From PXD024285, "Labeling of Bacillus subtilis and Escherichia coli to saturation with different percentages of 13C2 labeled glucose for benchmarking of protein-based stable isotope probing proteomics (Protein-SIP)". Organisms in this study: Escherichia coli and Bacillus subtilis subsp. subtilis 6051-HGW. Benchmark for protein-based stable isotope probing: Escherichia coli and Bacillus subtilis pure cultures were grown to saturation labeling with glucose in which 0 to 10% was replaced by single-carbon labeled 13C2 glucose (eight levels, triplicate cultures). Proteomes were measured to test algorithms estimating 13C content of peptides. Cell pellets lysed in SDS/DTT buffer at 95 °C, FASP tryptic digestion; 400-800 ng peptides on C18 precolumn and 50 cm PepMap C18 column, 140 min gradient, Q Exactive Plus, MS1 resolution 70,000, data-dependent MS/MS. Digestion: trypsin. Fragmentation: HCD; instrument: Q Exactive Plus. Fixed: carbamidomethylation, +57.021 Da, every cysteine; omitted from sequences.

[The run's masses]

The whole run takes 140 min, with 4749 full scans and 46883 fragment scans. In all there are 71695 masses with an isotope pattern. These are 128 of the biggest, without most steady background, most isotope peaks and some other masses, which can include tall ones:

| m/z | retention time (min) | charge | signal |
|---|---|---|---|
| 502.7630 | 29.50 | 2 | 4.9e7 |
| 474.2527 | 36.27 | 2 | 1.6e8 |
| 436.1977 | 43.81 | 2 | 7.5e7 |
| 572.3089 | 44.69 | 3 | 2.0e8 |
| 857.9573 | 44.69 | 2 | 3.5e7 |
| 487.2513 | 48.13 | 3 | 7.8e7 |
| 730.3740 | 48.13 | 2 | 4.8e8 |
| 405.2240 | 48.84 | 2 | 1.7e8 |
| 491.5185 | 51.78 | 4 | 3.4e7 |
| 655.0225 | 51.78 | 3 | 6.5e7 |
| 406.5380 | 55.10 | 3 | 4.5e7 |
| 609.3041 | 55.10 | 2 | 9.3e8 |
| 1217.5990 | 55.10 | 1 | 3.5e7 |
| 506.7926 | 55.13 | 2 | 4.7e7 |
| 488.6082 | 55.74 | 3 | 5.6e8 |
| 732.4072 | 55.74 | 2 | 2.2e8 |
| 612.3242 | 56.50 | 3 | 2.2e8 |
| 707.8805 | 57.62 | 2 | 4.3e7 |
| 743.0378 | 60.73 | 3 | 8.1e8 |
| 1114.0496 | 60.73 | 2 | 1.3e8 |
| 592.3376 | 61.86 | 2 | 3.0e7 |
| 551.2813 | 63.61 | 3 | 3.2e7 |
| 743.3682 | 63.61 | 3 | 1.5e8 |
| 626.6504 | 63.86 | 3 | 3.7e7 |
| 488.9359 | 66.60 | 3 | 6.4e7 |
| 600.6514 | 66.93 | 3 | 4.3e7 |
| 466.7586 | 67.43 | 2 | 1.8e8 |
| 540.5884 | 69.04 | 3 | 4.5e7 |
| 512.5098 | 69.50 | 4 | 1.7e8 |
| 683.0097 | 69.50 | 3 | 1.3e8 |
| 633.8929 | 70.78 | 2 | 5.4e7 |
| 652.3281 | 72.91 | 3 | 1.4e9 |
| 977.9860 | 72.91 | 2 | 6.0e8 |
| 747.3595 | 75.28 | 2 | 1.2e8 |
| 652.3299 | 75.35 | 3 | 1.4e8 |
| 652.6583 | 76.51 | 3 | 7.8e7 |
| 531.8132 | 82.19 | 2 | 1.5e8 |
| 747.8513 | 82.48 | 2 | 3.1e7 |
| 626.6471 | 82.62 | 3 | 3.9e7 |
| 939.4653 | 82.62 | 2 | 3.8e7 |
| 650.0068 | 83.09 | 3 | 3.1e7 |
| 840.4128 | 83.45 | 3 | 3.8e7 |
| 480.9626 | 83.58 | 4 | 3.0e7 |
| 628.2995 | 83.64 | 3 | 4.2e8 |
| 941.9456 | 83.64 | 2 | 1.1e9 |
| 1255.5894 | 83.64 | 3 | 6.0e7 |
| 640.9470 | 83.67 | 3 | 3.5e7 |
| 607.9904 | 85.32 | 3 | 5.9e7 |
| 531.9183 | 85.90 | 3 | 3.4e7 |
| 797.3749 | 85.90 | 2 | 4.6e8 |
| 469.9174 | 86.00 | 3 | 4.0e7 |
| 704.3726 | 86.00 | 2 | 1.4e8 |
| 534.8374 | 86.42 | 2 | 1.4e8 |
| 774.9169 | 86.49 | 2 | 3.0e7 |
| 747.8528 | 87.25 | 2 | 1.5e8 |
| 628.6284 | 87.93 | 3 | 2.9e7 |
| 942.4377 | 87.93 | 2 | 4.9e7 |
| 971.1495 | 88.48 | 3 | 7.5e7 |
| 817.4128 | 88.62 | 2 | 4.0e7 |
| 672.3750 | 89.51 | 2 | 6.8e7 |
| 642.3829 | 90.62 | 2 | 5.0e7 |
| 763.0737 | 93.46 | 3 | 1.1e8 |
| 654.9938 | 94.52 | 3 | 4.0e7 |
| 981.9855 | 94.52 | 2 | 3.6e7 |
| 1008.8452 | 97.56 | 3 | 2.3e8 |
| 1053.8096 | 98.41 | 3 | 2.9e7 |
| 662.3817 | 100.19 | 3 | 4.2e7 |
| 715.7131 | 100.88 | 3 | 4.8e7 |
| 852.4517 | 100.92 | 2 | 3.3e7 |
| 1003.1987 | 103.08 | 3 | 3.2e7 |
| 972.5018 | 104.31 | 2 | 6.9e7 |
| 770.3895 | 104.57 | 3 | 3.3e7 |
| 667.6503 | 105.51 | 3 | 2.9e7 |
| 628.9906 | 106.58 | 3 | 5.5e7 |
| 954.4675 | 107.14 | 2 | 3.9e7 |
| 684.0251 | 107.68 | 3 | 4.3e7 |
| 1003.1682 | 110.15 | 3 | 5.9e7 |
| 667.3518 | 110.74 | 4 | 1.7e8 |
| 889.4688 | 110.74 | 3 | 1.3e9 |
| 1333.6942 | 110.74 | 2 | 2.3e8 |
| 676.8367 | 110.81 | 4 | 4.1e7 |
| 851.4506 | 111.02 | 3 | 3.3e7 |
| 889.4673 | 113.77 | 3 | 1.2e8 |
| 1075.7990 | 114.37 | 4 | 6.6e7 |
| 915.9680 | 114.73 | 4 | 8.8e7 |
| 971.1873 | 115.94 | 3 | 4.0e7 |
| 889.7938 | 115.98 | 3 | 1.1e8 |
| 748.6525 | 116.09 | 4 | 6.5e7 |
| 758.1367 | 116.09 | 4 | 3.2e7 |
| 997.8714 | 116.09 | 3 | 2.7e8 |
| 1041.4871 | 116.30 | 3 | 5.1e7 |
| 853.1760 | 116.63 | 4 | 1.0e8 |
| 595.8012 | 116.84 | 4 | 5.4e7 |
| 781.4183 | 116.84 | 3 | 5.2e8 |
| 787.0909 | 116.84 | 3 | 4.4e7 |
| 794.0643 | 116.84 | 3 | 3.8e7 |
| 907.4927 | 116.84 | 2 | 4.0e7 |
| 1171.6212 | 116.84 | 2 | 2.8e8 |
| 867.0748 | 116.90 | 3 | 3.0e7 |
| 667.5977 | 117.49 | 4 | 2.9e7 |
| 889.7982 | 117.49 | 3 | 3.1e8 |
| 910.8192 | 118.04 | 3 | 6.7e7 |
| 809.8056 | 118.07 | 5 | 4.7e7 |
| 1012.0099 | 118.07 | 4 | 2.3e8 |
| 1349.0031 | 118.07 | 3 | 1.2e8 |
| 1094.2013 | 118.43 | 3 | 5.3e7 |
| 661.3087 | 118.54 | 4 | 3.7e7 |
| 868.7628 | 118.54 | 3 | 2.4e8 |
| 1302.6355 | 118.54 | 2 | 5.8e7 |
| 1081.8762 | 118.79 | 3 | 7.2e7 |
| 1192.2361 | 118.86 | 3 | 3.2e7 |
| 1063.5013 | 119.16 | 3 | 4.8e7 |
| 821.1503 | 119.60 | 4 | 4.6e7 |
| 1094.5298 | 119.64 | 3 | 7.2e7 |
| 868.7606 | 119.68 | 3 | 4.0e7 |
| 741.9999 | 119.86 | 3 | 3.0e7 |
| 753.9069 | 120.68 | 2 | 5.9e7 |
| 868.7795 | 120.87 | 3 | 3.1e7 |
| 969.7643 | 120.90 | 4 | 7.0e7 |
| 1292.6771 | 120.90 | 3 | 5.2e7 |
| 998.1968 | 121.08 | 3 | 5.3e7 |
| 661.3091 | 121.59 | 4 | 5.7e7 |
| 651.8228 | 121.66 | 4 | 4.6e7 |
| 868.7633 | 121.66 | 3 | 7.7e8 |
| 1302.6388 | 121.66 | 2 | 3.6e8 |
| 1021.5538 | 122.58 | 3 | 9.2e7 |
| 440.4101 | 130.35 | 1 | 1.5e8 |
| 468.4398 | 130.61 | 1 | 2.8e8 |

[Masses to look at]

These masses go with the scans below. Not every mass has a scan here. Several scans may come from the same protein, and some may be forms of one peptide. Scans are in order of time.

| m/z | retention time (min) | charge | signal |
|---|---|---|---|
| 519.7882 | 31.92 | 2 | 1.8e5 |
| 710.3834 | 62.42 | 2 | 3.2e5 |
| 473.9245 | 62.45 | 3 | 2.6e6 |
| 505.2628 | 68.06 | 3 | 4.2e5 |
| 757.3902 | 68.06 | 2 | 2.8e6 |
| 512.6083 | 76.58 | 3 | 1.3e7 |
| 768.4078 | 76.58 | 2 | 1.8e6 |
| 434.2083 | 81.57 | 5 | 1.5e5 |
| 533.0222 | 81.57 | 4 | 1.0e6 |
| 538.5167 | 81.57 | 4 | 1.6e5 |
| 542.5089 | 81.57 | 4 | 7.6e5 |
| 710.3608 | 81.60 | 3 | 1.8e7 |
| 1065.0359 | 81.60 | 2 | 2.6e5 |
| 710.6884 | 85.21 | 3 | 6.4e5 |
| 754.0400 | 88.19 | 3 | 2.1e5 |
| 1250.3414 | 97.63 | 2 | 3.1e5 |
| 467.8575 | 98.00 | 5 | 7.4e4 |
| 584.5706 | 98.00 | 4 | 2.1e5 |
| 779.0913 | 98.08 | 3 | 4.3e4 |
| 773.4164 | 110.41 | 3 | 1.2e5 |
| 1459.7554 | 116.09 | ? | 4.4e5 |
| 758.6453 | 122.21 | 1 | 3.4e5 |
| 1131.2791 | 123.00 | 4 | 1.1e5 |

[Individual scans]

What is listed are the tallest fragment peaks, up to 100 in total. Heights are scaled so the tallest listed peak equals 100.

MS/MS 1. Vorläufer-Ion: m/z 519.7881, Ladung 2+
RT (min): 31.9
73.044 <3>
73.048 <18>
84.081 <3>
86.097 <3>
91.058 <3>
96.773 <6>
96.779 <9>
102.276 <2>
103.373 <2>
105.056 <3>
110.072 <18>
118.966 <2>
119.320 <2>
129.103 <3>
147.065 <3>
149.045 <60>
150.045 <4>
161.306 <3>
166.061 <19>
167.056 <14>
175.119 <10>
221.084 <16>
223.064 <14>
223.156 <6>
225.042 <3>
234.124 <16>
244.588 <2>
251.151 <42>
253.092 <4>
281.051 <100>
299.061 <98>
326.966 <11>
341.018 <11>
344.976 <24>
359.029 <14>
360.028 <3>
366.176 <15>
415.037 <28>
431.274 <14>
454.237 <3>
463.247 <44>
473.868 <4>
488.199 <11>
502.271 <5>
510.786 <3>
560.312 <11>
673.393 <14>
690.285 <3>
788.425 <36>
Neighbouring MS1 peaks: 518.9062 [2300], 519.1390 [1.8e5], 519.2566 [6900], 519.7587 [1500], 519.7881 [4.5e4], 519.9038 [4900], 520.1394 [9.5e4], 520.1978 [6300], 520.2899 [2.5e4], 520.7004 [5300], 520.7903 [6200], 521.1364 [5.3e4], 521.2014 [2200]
Interpreted peaks: {"84.081": "K-NH3 immonium", "86.097": "L/I immonium", "110.072": "H immonium", "175.119": "y1+", "223.156": "a2+", "251.151": "b2+", "366.176": "b3+", "431.274": "y4+", "454.237": "y8-H2O++", "463.247": "y8++", "510.786": "precursor-H2O++", "560.312": "y5+", "673.393": "y6+", "788.425": "y7+"}
Best hit: LHDLEGAKR [99%]
Source protein: S-ribosylhomocysteine lyase (luxS, O34667)

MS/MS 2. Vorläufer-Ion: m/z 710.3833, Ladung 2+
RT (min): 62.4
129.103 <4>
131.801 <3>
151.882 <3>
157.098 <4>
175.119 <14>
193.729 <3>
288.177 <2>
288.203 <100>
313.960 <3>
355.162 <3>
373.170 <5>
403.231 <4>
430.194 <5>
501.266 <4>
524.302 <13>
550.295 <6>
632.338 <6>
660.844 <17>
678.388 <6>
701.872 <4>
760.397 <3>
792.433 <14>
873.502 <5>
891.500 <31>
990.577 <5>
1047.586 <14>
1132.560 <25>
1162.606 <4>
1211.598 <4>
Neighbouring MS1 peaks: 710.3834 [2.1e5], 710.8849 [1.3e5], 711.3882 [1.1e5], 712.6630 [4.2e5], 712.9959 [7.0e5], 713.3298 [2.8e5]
Interpreted peaks: {"129.103": "a2+", "157.098": "b2+", "175.119": "y1+", "288.203": "y2+", "355.162": "b4-H2O+", "373.170": "b4+", "403.231": "y3+", "430.194": "b5+", "524.302": "y9++", "550.295": "y4+", "632.338": "y11++", "660.844": "y12++", "678.388": "y5+", "701.872": "precursor-NH3++", "792.433": "y6+", "873.502": "y7-H2O+", "891.500": "y7+", "990.577": "y8+", "1047.586": "y9+", "1132.560": "b11+", "1162.606": "y10+"}
Best hit: VGTDGVVNKFDIR [99%]
Source protein: S-ribosylhomocysteine lyase (luxS, O34667)

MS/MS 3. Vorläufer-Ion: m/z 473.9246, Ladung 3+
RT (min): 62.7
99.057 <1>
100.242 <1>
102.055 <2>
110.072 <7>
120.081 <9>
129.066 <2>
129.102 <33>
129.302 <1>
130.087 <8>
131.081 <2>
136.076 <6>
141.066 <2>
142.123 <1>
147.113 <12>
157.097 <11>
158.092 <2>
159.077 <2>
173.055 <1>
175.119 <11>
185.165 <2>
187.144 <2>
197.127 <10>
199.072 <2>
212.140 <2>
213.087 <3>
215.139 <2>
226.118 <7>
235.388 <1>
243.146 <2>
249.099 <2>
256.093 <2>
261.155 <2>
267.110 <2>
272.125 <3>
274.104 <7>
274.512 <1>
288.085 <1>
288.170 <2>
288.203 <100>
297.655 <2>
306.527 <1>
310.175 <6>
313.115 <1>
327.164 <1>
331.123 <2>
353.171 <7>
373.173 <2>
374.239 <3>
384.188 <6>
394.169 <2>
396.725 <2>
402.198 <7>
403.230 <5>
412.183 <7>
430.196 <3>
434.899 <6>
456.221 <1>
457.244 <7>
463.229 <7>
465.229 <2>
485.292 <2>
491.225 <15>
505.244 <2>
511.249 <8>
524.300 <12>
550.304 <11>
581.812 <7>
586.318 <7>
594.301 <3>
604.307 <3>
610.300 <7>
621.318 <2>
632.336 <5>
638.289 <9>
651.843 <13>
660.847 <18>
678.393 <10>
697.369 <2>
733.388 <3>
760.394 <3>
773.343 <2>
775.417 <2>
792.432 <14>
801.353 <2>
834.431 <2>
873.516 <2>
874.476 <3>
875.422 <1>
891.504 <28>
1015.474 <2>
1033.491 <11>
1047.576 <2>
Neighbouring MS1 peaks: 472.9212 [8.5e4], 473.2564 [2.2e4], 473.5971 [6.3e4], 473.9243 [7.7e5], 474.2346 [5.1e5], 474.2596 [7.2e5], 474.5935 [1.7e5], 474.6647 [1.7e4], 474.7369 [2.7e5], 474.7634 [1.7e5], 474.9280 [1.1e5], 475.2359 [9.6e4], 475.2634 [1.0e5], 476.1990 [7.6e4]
Same neutral mass as scan 2, at another charge and at about the same time. The peaks in common include scan 2's y3+, y4+, y5+, y6+, y7+, y9++, y11++ and y12++.
Interpreted peaks: {"120.081": "F immonium", "129.102": "a2+", "131.081": "internal GT-CO", "141.066": "internal GT-H2O", "157.097": "b2+", "158.092": "y1-NH3+", "159.077": "internal GT", "173.055": "internal DG", "175.119": "y1+", "243.146": "internal NK", "256.093": "internal GTD-H2O", "272.125": "internal DGV", "274.104": "internal GTD", "288.203": "y2+", "331.123": "internal GTDG", "373.173": "b4+", "396.725": "y6++", "402.198": "a5+", "403.230": "y3+", "412.183": "b5-H2O+", "430.196": "b5+", "511.249": "b6-H2O+", "524.300": "y9++", "550.304": "y4+", "581.812": "y10++", "632.336": "y11++", "651.843": "y12-H2O++", "660.847": "y12++", "678.393": "y5+", "775.417": "y6-NH3+", "792.432": "y6+", "874.476": "y7-NH3+", "891.504": "y7+"}
Best hit: VGTDGVVNKFDIR [99%]
Source protein: S-ribosylhomocysteine lyase (luxS, O34667)

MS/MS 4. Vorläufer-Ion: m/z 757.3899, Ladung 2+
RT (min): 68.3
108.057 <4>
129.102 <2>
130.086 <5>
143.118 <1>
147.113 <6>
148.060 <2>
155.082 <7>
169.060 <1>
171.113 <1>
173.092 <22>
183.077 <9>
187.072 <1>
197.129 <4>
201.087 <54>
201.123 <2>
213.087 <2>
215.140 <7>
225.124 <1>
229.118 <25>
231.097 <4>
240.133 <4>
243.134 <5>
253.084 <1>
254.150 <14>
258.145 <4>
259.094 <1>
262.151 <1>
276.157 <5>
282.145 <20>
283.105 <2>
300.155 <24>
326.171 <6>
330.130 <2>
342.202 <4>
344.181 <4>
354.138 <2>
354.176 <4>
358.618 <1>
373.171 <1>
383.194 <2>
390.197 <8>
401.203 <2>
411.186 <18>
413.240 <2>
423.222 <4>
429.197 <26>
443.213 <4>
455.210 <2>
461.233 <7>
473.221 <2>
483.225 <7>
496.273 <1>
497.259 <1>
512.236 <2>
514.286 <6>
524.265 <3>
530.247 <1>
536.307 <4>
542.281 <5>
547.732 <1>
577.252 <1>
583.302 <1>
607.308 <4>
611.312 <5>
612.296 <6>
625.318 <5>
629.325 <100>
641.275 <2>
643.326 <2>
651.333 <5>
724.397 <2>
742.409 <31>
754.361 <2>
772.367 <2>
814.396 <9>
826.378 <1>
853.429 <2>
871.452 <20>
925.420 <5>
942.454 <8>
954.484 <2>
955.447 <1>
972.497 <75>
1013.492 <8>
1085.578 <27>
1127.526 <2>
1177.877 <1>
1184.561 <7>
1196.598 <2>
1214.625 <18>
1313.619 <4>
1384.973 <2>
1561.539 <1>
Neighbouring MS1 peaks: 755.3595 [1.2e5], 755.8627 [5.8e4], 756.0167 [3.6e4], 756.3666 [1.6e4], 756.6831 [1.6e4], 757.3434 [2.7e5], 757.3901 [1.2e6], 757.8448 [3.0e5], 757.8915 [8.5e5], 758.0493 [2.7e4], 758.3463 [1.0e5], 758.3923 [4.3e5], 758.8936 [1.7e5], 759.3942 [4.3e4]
Interpreted peaks: {"129.102": "y1-H2O+", "130.086": "y1-NH3+", "143.118": "internal AV-CO", "147.113": "y1+", "171.113": "internal AV", "173.092": "a2+", "183.077": "b2-H2O+", "197.129": "internal IT-H2O", "201.087": "b2+", "201.123": "internal VE-CO", "213.087": "internal TE-H2O", "215.140": "internal IT", "225.124": "internal EI-H2O", "229.118": "internal VE", "231.097": "internal TE", "240.133": "internal PAA", "243.134": "internal EI", "258.145": "y2-H2O+", "276.157": "y2+", "282.145": "b3-H2O+", "300.155": "b3+", "326.171": "internal EIT-H2O", "342.202": "internal VEI", "344.181": "internal EIT", "354.176": "internal PAAN", "373.171": "y3-NH3+", "390.197": "y3+", "401.203": "a4+", "411.186": "b4-H2O+", "413.240": "internal AVEI", "429.197": "b4+", "461.233": "y4+", "473.221": "internal EITE", "514.286": "a5+", "542.281": "b5+", "611.312": "y6-H2O+", "612.296": "y6-NH3+", "625.318": "b6-H2O+", "629.325": "y6+", "643.326": "b6+", "724.397": "y7-H2O+", "742.409": "y7+", "754.361": "b7-H2O+", "772.367": "b7+", "871.452": "y8+", "954.484": "y9-H2O+", "972.497": "y9+", "1085.578": "y10+", "1214.625": "y11+"}
Best hit: EAVEITEIPAANEK [99%]
Source protein: S-ribosylhomocysteine lyase (luxS, O34667)
Probable co-eluting peptide: AEEGNAQYDLFEK [z=2] - b3+ 330.130, y3+ 423.222, y4+ 536.307, y5+ 651.333, y6+ 814.396, y7+ 942.454, y8+ 1013.492, y10+ 1184.561

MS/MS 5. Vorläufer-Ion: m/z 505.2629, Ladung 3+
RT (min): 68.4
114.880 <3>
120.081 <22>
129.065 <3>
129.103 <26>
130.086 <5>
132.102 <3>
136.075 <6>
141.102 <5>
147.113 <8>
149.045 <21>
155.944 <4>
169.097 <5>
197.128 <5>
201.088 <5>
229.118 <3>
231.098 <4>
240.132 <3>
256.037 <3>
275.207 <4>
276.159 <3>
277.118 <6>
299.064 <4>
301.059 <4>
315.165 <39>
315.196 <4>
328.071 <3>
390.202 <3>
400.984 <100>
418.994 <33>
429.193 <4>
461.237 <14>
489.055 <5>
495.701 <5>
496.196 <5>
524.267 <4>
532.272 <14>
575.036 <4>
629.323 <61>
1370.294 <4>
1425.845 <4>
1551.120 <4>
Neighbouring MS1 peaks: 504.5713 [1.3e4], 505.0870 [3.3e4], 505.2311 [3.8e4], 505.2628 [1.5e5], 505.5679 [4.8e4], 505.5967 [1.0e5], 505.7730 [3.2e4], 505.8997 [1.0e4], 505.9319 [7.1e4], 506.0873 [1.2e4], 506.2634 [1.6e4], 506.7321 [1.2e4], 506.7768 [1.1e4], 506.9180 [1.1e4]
Same neutral mass as scan 4, in a different charge state and at about the same time. Shared peaks include scan 4's b2+, b4+, y1+, y2+, y3+, y4+ and y6+.
Interpreted peaks: {"129.103": "y1-H2O+", "130.086": "y1-NH3+", "147.113": "y1+", "201.088": "b2+", "240.132": "internal PAA", "276.159": "y2+", "315.165": "y6++", "390.202": "y3+", "429.193": "b4+", "461.237": "y4+", "524.267": "b5-H2O+", "532.272": "y5+", "629.323": "y6+"}
Best hit: EAVEITEIPAANEK [99%]
Source protein: S-ribosylhomocysteine lyase (luxS, O34667)

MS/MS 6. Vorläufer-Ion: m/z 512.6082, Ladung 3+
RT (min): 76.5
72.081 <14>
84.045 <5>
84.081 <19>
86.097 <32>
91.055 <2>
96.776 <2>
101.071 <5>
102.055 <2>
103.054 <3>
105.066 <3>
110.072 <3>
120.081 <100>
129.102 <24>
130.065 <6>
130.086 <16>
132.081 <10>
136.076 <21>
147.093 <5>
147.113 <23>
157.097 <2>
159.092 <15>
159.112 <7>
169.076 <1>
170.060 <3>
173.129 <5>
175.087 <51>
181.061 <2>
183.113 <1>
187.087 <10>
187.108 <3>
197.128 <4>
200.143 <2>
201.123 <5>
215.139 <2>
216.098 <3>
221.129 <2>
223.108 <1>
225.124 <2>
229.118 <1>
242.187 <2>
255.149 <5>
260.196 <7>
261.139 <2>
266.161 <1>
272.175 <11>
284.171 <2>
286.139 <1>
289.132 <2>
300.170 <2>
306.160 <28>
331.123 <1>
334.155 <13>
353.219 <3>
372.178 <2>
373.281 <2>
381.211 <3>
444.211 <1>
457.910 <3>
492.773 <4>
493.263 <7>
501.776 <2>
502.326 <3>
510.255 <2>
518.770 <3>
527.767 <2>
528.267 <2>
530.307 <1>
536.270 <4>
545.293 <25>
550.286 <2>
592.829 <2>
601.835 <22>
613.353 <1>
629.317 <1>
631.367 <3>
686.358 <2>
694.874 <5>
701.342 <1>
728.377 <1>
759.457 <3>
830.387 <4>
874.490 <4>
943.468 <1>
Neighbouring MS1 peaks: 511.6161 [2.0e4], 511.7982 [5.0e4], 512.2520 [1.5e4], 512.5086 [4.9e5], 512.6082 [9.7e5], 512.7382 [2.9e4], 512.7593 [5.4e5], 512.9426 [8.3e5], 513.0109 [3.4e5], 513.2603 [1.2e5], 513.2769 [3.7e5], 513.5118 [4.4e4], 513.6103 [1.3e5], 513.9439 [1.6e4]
Interpreted peaks: {"84.045": "E-H2O immonium", "84.081": "K-NH3 immonium", "86.097": "L/I immonium", "101.071": "Q immonium", "102.055": "E immonium", "120.081": "F immonium", "129.102": "y1-H2O+", "130.086": "y1-NH3+", "147.113": "y1+", "159.092": "W immonium", "173.129": "internal LS-CO", "183.113": "internal LS-H2O", "201.123": "internal LS", "216.098": "internal SQ", "242.187": "y2-H2O+", "260.196": "y2+", "272.175": "internal WL-CO", "300.170": "internal WL", "306.160": "a2+", "331.123": "internal SQD", "334.155": "b2+", "372.178": "internal EEL", "373.281": "y3+", "444.211": "internal LSQD", "492.773": "y8-H2O++", "493.263": "y8-NH3++", "501.776": "y8++", "502.326": "y4+", "545.293": "y9++", "592.829": "y10-H2O++", "601.835": "y10++", "613.353": "y5-H2O+", "631.367": "y5+", "694.874": "y11++", "759.457": "y6+", "874.490": "y7+"}
Best hit: FWLSQDKEELLK [99%]
Source protein: S-ribosylhomocysteine lyase (luxS, O34667)

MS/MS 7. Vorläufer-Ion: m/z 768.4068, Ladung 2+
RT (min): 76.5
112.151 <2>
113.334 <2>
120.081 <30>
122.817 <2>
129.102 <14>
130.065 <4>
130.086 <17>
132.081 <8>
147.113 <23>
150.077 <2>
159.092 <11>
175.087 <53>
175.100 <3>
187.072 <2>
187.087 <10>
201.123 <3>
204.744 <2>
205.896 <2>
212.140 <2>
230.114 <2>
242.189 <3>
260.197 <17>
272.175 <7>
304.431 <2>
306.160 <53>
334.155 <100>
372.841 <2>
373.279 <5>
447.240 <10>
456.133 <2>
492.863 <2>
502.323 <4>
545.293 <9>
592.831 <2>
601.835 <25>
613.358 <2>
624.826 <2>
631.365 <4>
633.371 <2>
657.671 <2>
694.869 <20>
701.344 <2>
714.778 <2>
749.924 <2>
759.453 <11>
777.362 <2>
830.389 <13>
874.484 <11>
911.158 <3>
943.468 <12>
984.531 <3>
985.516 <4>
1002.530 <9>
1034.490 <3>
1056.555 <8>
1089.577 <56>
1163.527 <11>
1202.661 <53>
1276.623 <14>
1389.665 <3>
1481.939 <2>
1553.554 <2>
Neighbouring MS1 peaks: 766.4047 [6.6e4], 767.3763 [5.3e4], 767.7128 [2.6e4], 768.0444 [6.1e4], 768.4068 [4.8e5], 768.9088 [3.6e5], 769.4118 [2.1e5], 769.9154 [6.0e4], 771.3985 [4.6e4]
Same neutral mass as scan 6, in a different charge state and at about the same time. The peaks in common include scan 6's y3+, y4+, y5+, y6+, y7+, y9++, y10++ and y11++.
Interpreted peaks: {"120.081": "F immonium", "129.102": "y1-H2O+", "130.086": "y1-NH3+", "147.113": "y1+", "159.092": "W immonium", "201.123": "internal LS", "260.197": "y2+", "306.160": "a2+", "334.155": "b2+", "373.279": "y3+", "447.240": "b3+", "502.323": "y4+", "545.293": "y9++", "592.831": "y10-H2O++", "601.835": "y10++", "613.358": "y5-H2O+", "631.365": "y5+", "694.869": "y11++", "759.453": "y6+", "777.362": "b6+", "874.484": "y7+", "984.531": "y8-H2O+", "985.516": "y8-NH3+", "1002.530": "y8+", "1034.490": "b8+", "1089.577": "y9+", "1163.527": "b9+", "1202.661": "y10+", "1276.623": "b10+"}
Best hit: FWLSQDKEELLK [99%]
Source protein: S-ribosylhomocysteine lyase (luxS, O34667)

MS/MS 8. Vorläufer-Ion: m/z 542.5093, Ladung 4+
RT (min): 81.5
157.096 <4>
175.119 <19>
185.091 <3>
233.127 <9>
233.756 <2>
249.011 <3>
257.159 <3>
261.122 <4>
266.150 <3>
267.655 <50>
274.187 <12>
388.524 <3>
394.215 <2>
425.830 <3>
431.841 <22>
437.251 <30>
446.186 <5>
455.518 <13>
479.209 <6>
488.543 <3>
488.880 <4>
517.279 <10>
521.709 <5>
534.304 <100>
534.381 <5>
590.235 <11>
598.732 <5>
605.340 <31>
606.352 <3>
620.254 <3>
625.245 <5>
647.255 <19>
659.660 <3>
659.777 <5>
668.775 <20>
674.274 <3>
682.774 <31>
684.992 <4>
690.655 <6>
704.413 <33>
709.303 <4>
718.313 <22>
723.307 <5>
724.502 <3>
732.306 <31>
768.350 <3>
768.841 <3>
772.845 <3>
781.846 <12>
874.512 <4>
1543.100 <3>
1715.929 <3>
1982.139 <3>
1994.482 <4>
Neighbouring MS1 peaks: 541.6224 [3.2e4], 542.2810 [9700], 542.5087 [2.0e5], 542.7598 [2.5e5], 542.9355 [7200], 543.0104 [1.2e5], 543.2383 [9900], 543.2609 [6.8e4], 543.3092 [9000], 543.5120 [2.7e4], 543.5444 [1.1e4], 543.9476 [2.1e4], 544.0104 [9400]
Interpreted peaks: {"157.096": "a2+", "175.119": "y1+", "185.091": "b2+", "233.127": "internal PY-CO", "257.159": "y2-NH3+", "261.122": "internal PY", "266.150": "b3-H2O+", "267.655": "y4++", "274.187": "y2+", "437.251": "y3+", "517.279": "y4-NH3+", "534.304": "y4+", "590.235": "b10++", "605.340": "y5+", "647.255": "b11++", "682.774": "b12++", "690.655": "y18+++", "704.413": "y6+", "723.307": "b13-H2O++", "732.306": "b13++", "772.845": "b14-H2O++", "781.846": "b14++", "874.512": "y8+"}
Best hit: PSVESFELDHNAVVAPYVR with a calcium ion in place of two protons (+37.947 Da); the site is not settled [90%]
Source protein: S-ribosylhomocysteine lyase (luxS, O34667)

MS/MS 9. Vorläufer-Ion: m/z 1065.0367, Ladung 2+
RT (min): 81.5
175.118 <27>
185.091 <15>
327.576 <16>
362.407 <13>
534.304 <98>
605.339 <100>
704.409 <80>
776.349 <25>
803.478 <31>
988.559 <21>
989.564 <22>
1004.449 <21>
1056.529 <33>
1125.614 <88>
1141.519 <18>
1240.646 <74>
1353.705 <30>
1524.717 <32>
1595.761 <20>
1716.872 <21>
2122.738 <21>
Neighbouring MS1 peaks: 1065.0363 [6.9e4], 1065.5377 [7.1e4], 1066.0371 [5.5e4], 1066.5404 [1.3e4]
Compared with scan 8, this peptide measures about 37.95 Da lighter. The peaks in common include that scan's b2+, y1+, y4+, y5+ and y6+.
Interpreted peaks: {"175.118": "y1+", "185.091": "b2+", "534.304": "y4+", "605.339": "y5+", "704.409": "y6+", "776.349": "b7+", "803.478": "y7+", "988.559": "y9+", "989.564": "y9+ M+1", "1004.449": "b9+", "1056.529": "precursor-NH3++", "1125.614": "y10+", "1141.519": "b10+", "1240.646": "y11+", "1353.705": "y12+", "1524.717": "b14+", "1595.761": "b15+", "1716.872": "y15+"}
Best hit: PSVESFELDHNAVVAPYVR [99%]
Source protein: S-ribosylhomocysteine lyase (luxS, O34667)

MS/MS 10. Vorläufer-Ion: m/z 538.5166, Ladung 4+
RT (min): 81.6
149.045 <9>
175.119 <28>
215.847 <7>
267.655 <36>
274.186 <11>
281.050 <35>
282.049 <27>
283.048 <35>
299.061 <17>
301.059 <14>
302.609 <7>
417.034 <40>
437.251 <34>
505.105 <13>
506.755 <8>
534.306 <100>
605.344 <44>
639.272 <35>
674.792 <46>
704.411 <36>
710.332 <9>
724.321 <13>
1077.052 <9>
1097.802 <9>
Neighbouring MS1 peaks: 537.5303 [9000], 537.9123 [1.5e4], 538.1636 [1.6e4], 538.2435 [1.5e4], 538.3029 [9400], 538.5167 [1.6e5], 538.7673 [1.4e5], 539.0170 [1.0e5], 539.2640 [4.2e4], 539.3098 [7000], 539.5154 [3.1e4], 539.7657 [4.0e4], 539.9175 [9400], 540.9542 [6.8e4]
Interpreted peaks: {"175.119": "y1+", "267.655": "y4++", "274.186": "y2+", "437.251": "y3+", "534.306": "y4+", "605.344": "y5+", "639.272": "b11++", "674.792": "b12++", "704.411": "y6+", "724.321": "b13++"}
Best hit: PSVESFELDHNAVVAPYVR + a sodium ion in place of a proton (+21.982 Da) (site open) [40%]
Source protein: S-ribosylhomocysteine lyase (luxS, O34667), if the peptide is right

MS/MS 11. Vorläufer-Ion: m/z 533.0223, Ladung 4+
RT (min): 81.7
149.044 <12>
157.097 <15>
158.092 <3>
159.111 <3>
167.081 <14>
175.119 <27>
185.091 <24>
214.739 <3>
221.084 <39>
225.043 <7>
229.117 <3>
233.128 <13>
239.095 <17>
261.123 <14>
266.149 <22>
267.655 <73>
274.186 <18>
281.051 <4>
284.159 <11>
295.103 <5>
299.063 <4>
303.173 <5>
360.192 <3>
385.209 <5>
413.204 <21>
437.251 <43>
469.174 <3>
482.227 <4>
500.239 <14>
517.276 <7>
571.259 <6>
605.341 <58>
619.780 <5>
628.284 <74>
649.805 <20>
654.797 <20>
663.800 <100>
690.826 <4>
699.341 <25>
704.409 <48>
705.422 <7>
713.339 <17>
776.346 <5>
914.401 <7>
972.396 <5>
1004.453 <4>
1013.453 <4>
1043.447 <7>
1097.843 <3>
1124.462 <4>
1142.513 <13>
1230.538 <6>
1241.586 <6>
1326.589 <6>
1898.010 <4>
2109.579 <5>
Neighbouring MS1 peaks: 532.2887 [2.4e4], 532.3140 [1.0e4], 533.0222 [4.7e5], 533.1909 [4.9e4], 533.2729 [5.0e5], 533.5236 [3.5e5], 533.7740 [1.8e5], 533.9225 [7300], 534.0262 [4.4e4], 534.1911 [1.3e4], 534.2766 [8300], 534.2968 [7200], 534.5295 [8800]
The same neutral mass as scan 9, in a different charge state and at about the same time. The peaks in common include that scan's b2+, b7+, b9+, y1+, y5+ and y6+.
Interpreted peaks: {"157.097": "a2+", "158.092": "y1-NH3+", "167.081": "b2-H2O+", "175.119": "y1+", "185.091": "b2+", "229.117": "internal VE", "233.128": "internal PY-CO", "261.123": "internal PY", "266.149": "b3-H2O+", "267.655": "y4++", "274.186": "y2+", "284.159": "b3+", "303.173": "y5++", "360.192": "internal PYV", "385.209": "a4+", "413.204": "b4+", "437.251": "y3+", "482.227": "b5-H2O+", "500.239": "b5+", "517.276": "y4-NH3+", "571.259": "b10++", "605.341": "y5+", "628.284": "b11++", "654.797": "b12-H2O++", "663.800": "b12++", "704.409": "y6+", "713.339": "b13++", "776.346": "b7+", "1004.453": "b9+", "1326.589": "b12+"}
Best hit: PSVESFELDHNAVVAPYVR [99%]
Source protein: S-ribosylhomocysteine lyase (luxS, O34667)

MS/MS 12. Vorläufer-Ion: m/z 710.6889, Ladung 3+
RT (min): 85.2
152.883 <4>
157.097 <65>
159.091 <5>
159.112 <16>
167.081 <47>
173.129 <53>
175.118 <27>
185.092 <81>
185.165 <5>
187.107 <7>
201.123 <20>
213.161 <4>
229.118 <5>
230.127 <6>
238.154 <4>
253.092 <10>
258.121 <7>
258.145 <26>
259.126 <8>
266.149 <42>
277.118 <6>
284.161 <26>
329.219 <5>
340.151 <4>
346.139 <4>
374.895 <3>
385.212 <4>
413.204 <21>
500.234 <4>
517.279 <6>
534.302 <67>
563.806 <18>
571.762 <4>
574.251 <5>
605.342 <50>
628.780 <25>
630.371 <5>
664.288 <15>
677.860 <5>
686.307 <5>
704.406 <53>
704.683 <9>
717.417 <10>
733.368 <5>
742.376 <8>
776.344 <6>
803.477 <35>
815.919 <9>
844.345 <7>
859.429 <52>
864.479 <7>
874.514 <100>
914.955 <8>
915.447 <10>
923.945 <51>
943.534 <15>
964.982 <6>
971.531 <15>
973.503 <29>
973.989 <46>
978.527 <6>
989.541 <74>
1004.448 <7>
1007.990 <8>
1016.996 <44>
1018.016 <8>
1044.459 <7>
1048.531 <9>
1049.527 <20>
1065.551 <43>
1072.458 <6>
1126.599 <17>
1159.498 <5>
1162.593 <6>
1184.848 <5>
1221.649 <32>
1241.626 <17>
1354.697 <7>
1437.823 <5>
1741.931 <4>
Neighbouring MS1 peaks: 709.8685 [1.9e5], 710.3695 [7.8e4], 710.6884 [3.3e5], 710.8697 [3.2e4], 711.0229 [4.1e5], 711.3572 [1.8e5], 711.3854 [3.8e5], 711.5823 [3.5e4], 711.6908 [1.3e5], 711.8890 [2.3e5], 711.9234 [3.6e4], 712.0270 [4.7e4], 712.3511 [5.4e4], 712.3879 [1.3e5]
Against scan 11, the neutral mass is about 0.98 Da heavier. The peaks in common include that scan's b3+, b4+, b5+, b7+, b9+, y1+, y5+ and y6+. Moved by the same mass, divided by the ion's charge: scan 11's b11++ to 628.780, b12++ to 664.288.
Interpreted peaks: {"157.097": "a2+", "159.112": "internal SV-CO", "167.081": "b2-H2O+", "175.118": "y1+", "185.092": "b2+", "187.107": "internal SV", "201.123": "internal VE-CO", "229.118": "internal VE", "253.092": "internal DH", "266.149": "b3-H2O+", "277.118": "internal FE", "284.161": "b3+", "413.204": "b4+", "500.234": "b5+", "517.279": "y4-NH3+", "534.302": "y4+", "563.806": "y10++", "605.342": "y5+", "628.780": "b11++", "664.288": "b12++", "677.860": "y12++", "704.406": "y6+", "704.683": "precursor-H2O+++", "733.368": "y13-H2O++", "742.376": "y13++", "776.344": "b7+", "803.477": "y7+", "815.919": "y14++", "859.429": "y15++", "874.514": "y8+", "914.955": "y16-H2O++", "915.447": "y16-NH3++", "923.945": "y16++", "964.982": "y17-NH3++", "989.541": "y9+", "1004.448": "b9+", "1007.990": "y18-H2O++", "1016.996": "y18++", "1126.599": "y10+", "1241.626": "y11+", "1354.697": "y12+"}
Best hit: PSVESFELDHN(deam)AVVAPYVR [99%]
Source protein: S-ribosylhomocysteine lyase (luxS, O34667)

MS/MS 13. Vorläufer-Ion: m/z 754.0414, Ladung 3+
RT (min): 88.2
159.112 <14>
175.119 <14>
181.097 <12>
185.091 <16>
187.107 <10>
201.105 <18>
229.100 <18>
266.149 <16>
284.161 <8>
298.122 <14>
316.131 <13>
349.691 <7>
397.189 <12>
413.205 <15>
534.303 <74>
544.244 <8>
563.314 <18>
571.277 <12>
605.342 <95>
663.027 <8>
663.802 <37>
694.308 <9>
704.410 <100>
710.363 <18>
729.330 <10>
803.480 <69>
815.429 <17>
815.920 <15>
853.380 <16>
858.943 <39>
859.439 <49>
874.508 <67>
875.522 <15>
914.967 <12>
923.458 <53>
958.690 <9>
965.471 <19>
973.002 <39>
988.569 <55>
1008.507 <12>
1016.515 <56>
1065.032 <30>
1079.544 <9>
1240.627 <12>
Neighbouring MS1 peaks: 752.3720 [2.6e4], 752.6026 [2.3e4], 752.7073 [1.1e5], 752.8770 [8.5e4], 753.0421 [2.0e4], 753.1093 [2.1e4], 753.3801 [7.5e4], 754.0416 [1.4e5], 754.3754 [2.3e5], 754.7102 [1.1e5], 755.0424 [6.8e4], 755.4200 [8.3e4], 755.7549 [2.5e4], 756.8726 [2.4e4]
Relative to scan 11, this peptide measures about 131.04 Da heavier. Recurring here: that scan's y1+, y5+ and y6+. Shifted by that mass, divided by the ion's charge: scan 11's b2+ to 316.131 (b3+ here), b4+ to 544.244 (b5+ here), b12++ to 729.330 (b13++ here).
Interpreted peaks: {"159.112": "internal SV-CO", "175.119": "y1+", "185.091": "internal PS", "187.107": "internal SV", "201.105": "a2+", "229.100": "b2+", "266.149": "internal PSV-H2O", "284.161": "internal PSV", "298.122": "b3-H2O+", "316.131": "b3+", "397.189": "b4-H2O+", "413.205": "internal PSVE", "534.303": "y4+", "544.244": "b5+", "563.314": "y10++", "605.342": "y5+", "704.410": "y6+", "710.363": "y19+++", "729.330": "b13++", "803.480": "y7+", "815.429": "y14++", "858.943": "y15++", "859.439": "y15++ M+1", "874.508": "y8+", "923.458": "y16++", "973.002": "y17++", "988.569": "y9+", "1016.515": "y18++", "1065.032": "y19++", "1240.627": "y11+"}
Best hit: MPSVESFELDHNAVVAPYVR [99%]
Source protein: S-ribosylhomocysteine lyase (luxS, O34667)

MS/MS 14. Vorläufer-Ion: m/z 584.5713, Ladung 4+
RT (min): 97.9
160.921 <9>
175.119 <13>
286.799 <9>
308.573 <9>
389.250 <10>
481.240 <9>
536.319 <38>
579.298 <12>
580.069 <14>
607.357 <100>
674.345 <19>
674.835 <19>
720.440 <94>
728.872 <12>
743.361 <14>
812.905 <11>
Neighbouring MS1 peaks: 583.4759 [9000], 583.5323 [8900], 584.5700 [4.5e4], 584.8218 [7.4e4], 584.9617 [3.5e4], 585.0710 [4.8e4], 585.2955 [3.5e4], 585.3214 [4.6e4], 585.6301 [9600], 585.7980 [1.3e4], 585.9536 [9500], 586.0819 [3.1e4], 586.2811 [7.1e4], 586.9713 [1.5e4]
Interpreted peaks: {"175.119": "y1+", "389.250": "y3+", "481.240": "internal HTLE", "536.319": "y4+", "580.069": "precursor-H2O++++", "607.357": "y5+", "674.345": "b12-H2O++", "674.835": "b12-NH3++", "720.440": "y6+", "743.361": "b13-NH3++"}
Best hit: QAMKPDTIHTLEHLLAFTIR [90%]
Source protein: S-ribosylhomocysteine lyase (luxS, O34667)

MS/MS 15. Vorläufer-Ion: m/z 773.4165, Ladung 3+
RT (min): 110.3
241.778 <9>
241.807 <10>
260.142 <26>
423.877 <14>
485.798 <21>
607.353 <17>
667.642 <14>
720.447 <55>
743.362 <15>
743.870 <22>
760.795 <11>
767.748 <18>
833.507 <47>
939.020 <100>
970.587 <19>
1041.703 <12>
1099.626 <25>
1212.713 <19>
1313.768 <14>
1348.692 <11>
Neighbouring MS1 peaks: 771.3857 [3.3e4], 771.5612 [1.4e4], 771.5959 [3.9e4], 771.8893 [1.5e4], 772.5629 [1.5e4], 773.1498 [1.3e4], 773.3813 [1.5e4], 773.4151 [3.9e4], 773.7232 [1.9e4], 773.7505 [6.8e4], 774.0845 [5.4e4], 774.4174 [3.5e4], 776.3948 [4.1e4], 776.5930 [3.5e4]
Interpreted peaks: {"260.142": "internal MK", "485.798": "y8++", "607.353": "y5+", "720.447": "y6+", "743.362": "b13++", "743.870": "b13++ M+1", "767.748": "precursor-NH3+++", "939.020": "y16++", "970.587": "y8+", "1099.626": "y9+", "1212.713": "y10+", "1313.768": "y11+"}
Best hit: (pyro)-QAMKPDTIHTLEHLLAFTIR [90%]
Source protein: S-ribosylhomocysteine lyase (luxS, O34667)

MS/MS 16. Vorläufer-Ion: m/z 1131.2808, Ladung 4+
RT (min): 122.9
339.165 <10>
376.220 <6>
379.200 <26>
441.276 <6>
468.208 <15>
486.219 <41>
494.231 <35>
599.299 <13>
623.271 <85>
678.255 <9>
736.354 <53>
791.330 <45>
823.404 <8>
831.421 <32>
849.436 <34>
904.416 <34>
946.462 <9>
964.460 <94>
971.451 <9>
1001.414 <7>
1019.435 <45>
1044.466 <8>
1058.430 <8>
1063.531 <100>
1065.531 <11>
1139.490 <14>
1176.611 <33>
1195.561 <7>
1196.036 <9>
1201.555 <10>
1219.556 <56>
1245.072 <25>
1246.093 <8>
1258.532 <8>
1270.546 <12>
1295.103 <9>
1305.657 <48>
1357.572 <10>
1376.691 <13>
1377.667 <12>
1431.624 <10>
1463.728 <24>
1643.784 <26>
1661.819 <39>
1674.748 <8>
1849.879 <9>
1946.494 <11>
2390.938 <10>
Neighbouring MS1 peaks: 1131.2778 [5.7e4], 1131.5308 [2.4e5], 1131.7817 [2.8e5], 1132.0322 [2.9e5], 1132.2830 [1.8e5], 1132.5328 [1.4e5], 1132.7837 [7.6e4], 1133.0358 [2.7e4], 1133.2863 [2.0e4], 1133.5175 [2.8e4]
Interpreted peaks: {"376.220": "internal YLV", "379.200": "y3+", "486.219": "internal PTSAE", "494.231": "y4+", "599.299": "internal PTSAEI", "623.271": "y5+", "678.255": "b5+", "736.354": "y6+", "791.330": "b6+", "831.421": "y15++", "849.436": "y7+", "904.416": "b7+", "946.462": "y8-H2O+", "964.460": "y8+", "1019.435": "b8+", "1063.531": "y9+", "1176.611": "y10+", "1201.555": "b10-H2O+", "1219.556": "b10+", "1245.072": "b21++", "1305.657": "y11+", "1376.691": "y12+", "1463.728": "y13+", "1643.784": "y30-NH3++", "1661.819": "y15+"}
Best hit: YDHFDIIDISPMGCQTGYYLVVSGEPTSAEIVDLLEDTMK [90%]
Source protein: S-ribosylhomocysteine lyase (luxS, O34667)

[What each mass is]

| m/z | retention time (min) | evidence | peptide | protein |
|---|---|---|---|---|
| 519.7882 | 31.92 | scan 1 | LHDLEGAKR | luxS |
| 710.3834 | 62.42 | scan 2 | VGTDGVVNKFDIR | luxS |
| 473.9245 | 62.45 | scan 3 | VGTDGVVNKFDIR | luxS |
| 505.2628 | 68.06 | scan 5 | EAVEITEIPAANEK | luxS |
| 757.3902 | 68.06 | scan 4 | EAVEITEIPAANEK | luxS |
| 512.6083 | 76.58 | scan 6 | FWLSQDKEELLK | luxS |
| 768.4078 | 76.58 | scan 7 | FWLSQDKEELLK | luxS |
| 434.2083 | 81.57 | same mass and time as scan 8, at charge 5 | PSVESFELDHNAVVAPYVR and a calcium ion in place of two protons (+37.947 Da), position not fixed by the fragments | luxS |
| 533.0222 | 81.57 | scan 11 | PSVESFELDHNAVVAPYVR | luxS |
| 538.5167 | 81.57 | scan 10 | PSVESFELDHNAVVAPYVR, carrying a sodium ion in place of a proton (+21.982 Da) at an undetermined site (only a guess) | luxS, if the peptide is right |
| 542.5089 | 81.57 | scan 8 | PSVESFELDHNAVVAPYVR with a calcium ion in place of two protons (+37.947 Da); the site is not settled | luxS |
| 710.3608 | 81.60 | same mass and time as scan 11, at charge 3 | PSVESFELDHNAVVAPYVR | luxS |
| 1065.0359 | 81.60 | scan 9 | PSVESFELDHNAVVAPYVR | luxS |
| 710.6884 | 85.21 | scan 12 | PSVESFELDHN(deam)AVVAPYVR | luxS |
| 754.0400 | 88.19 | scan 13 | MPSVESFELDHNAVVAPYVR | luxS |
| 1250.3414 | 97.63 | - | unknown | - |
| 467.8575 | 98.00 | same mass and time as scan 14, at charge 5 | QAMKPDTIHTLEHLLAFTIR | luxS |
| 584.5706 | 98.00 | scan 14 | QAMKPDTIHTLEHLLAFTIR | luxS |
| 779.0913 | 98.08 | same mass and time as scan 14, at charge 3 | QAMKPDTIHTLEHLLAFTIR | luxS |
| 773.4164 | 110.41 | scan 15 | (pyro)-QAMKPDTIHTLEHLLAFTIR | luxS |
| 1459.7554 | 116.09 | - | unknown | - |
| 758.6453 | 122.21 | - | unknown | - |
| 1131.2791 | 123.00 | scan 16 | YDHFDIIDISPMGCQTGYYLVVSGEPTSAEIVDLLEDTMK | luxS |

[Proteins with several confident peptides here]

- Scans 1, 2, 3, 4, 5, 6, 7, 8, 9, 11, 12, 13, 14, 15 and 16: 8 peptides of S-ribosylhomocysteine lyase (luxS, O34667). These scans cover residues 1-20, 27-39, 46-65, 71-124, 131-139 and 143-154 of its 157 residues. Scan 10 may belong here too.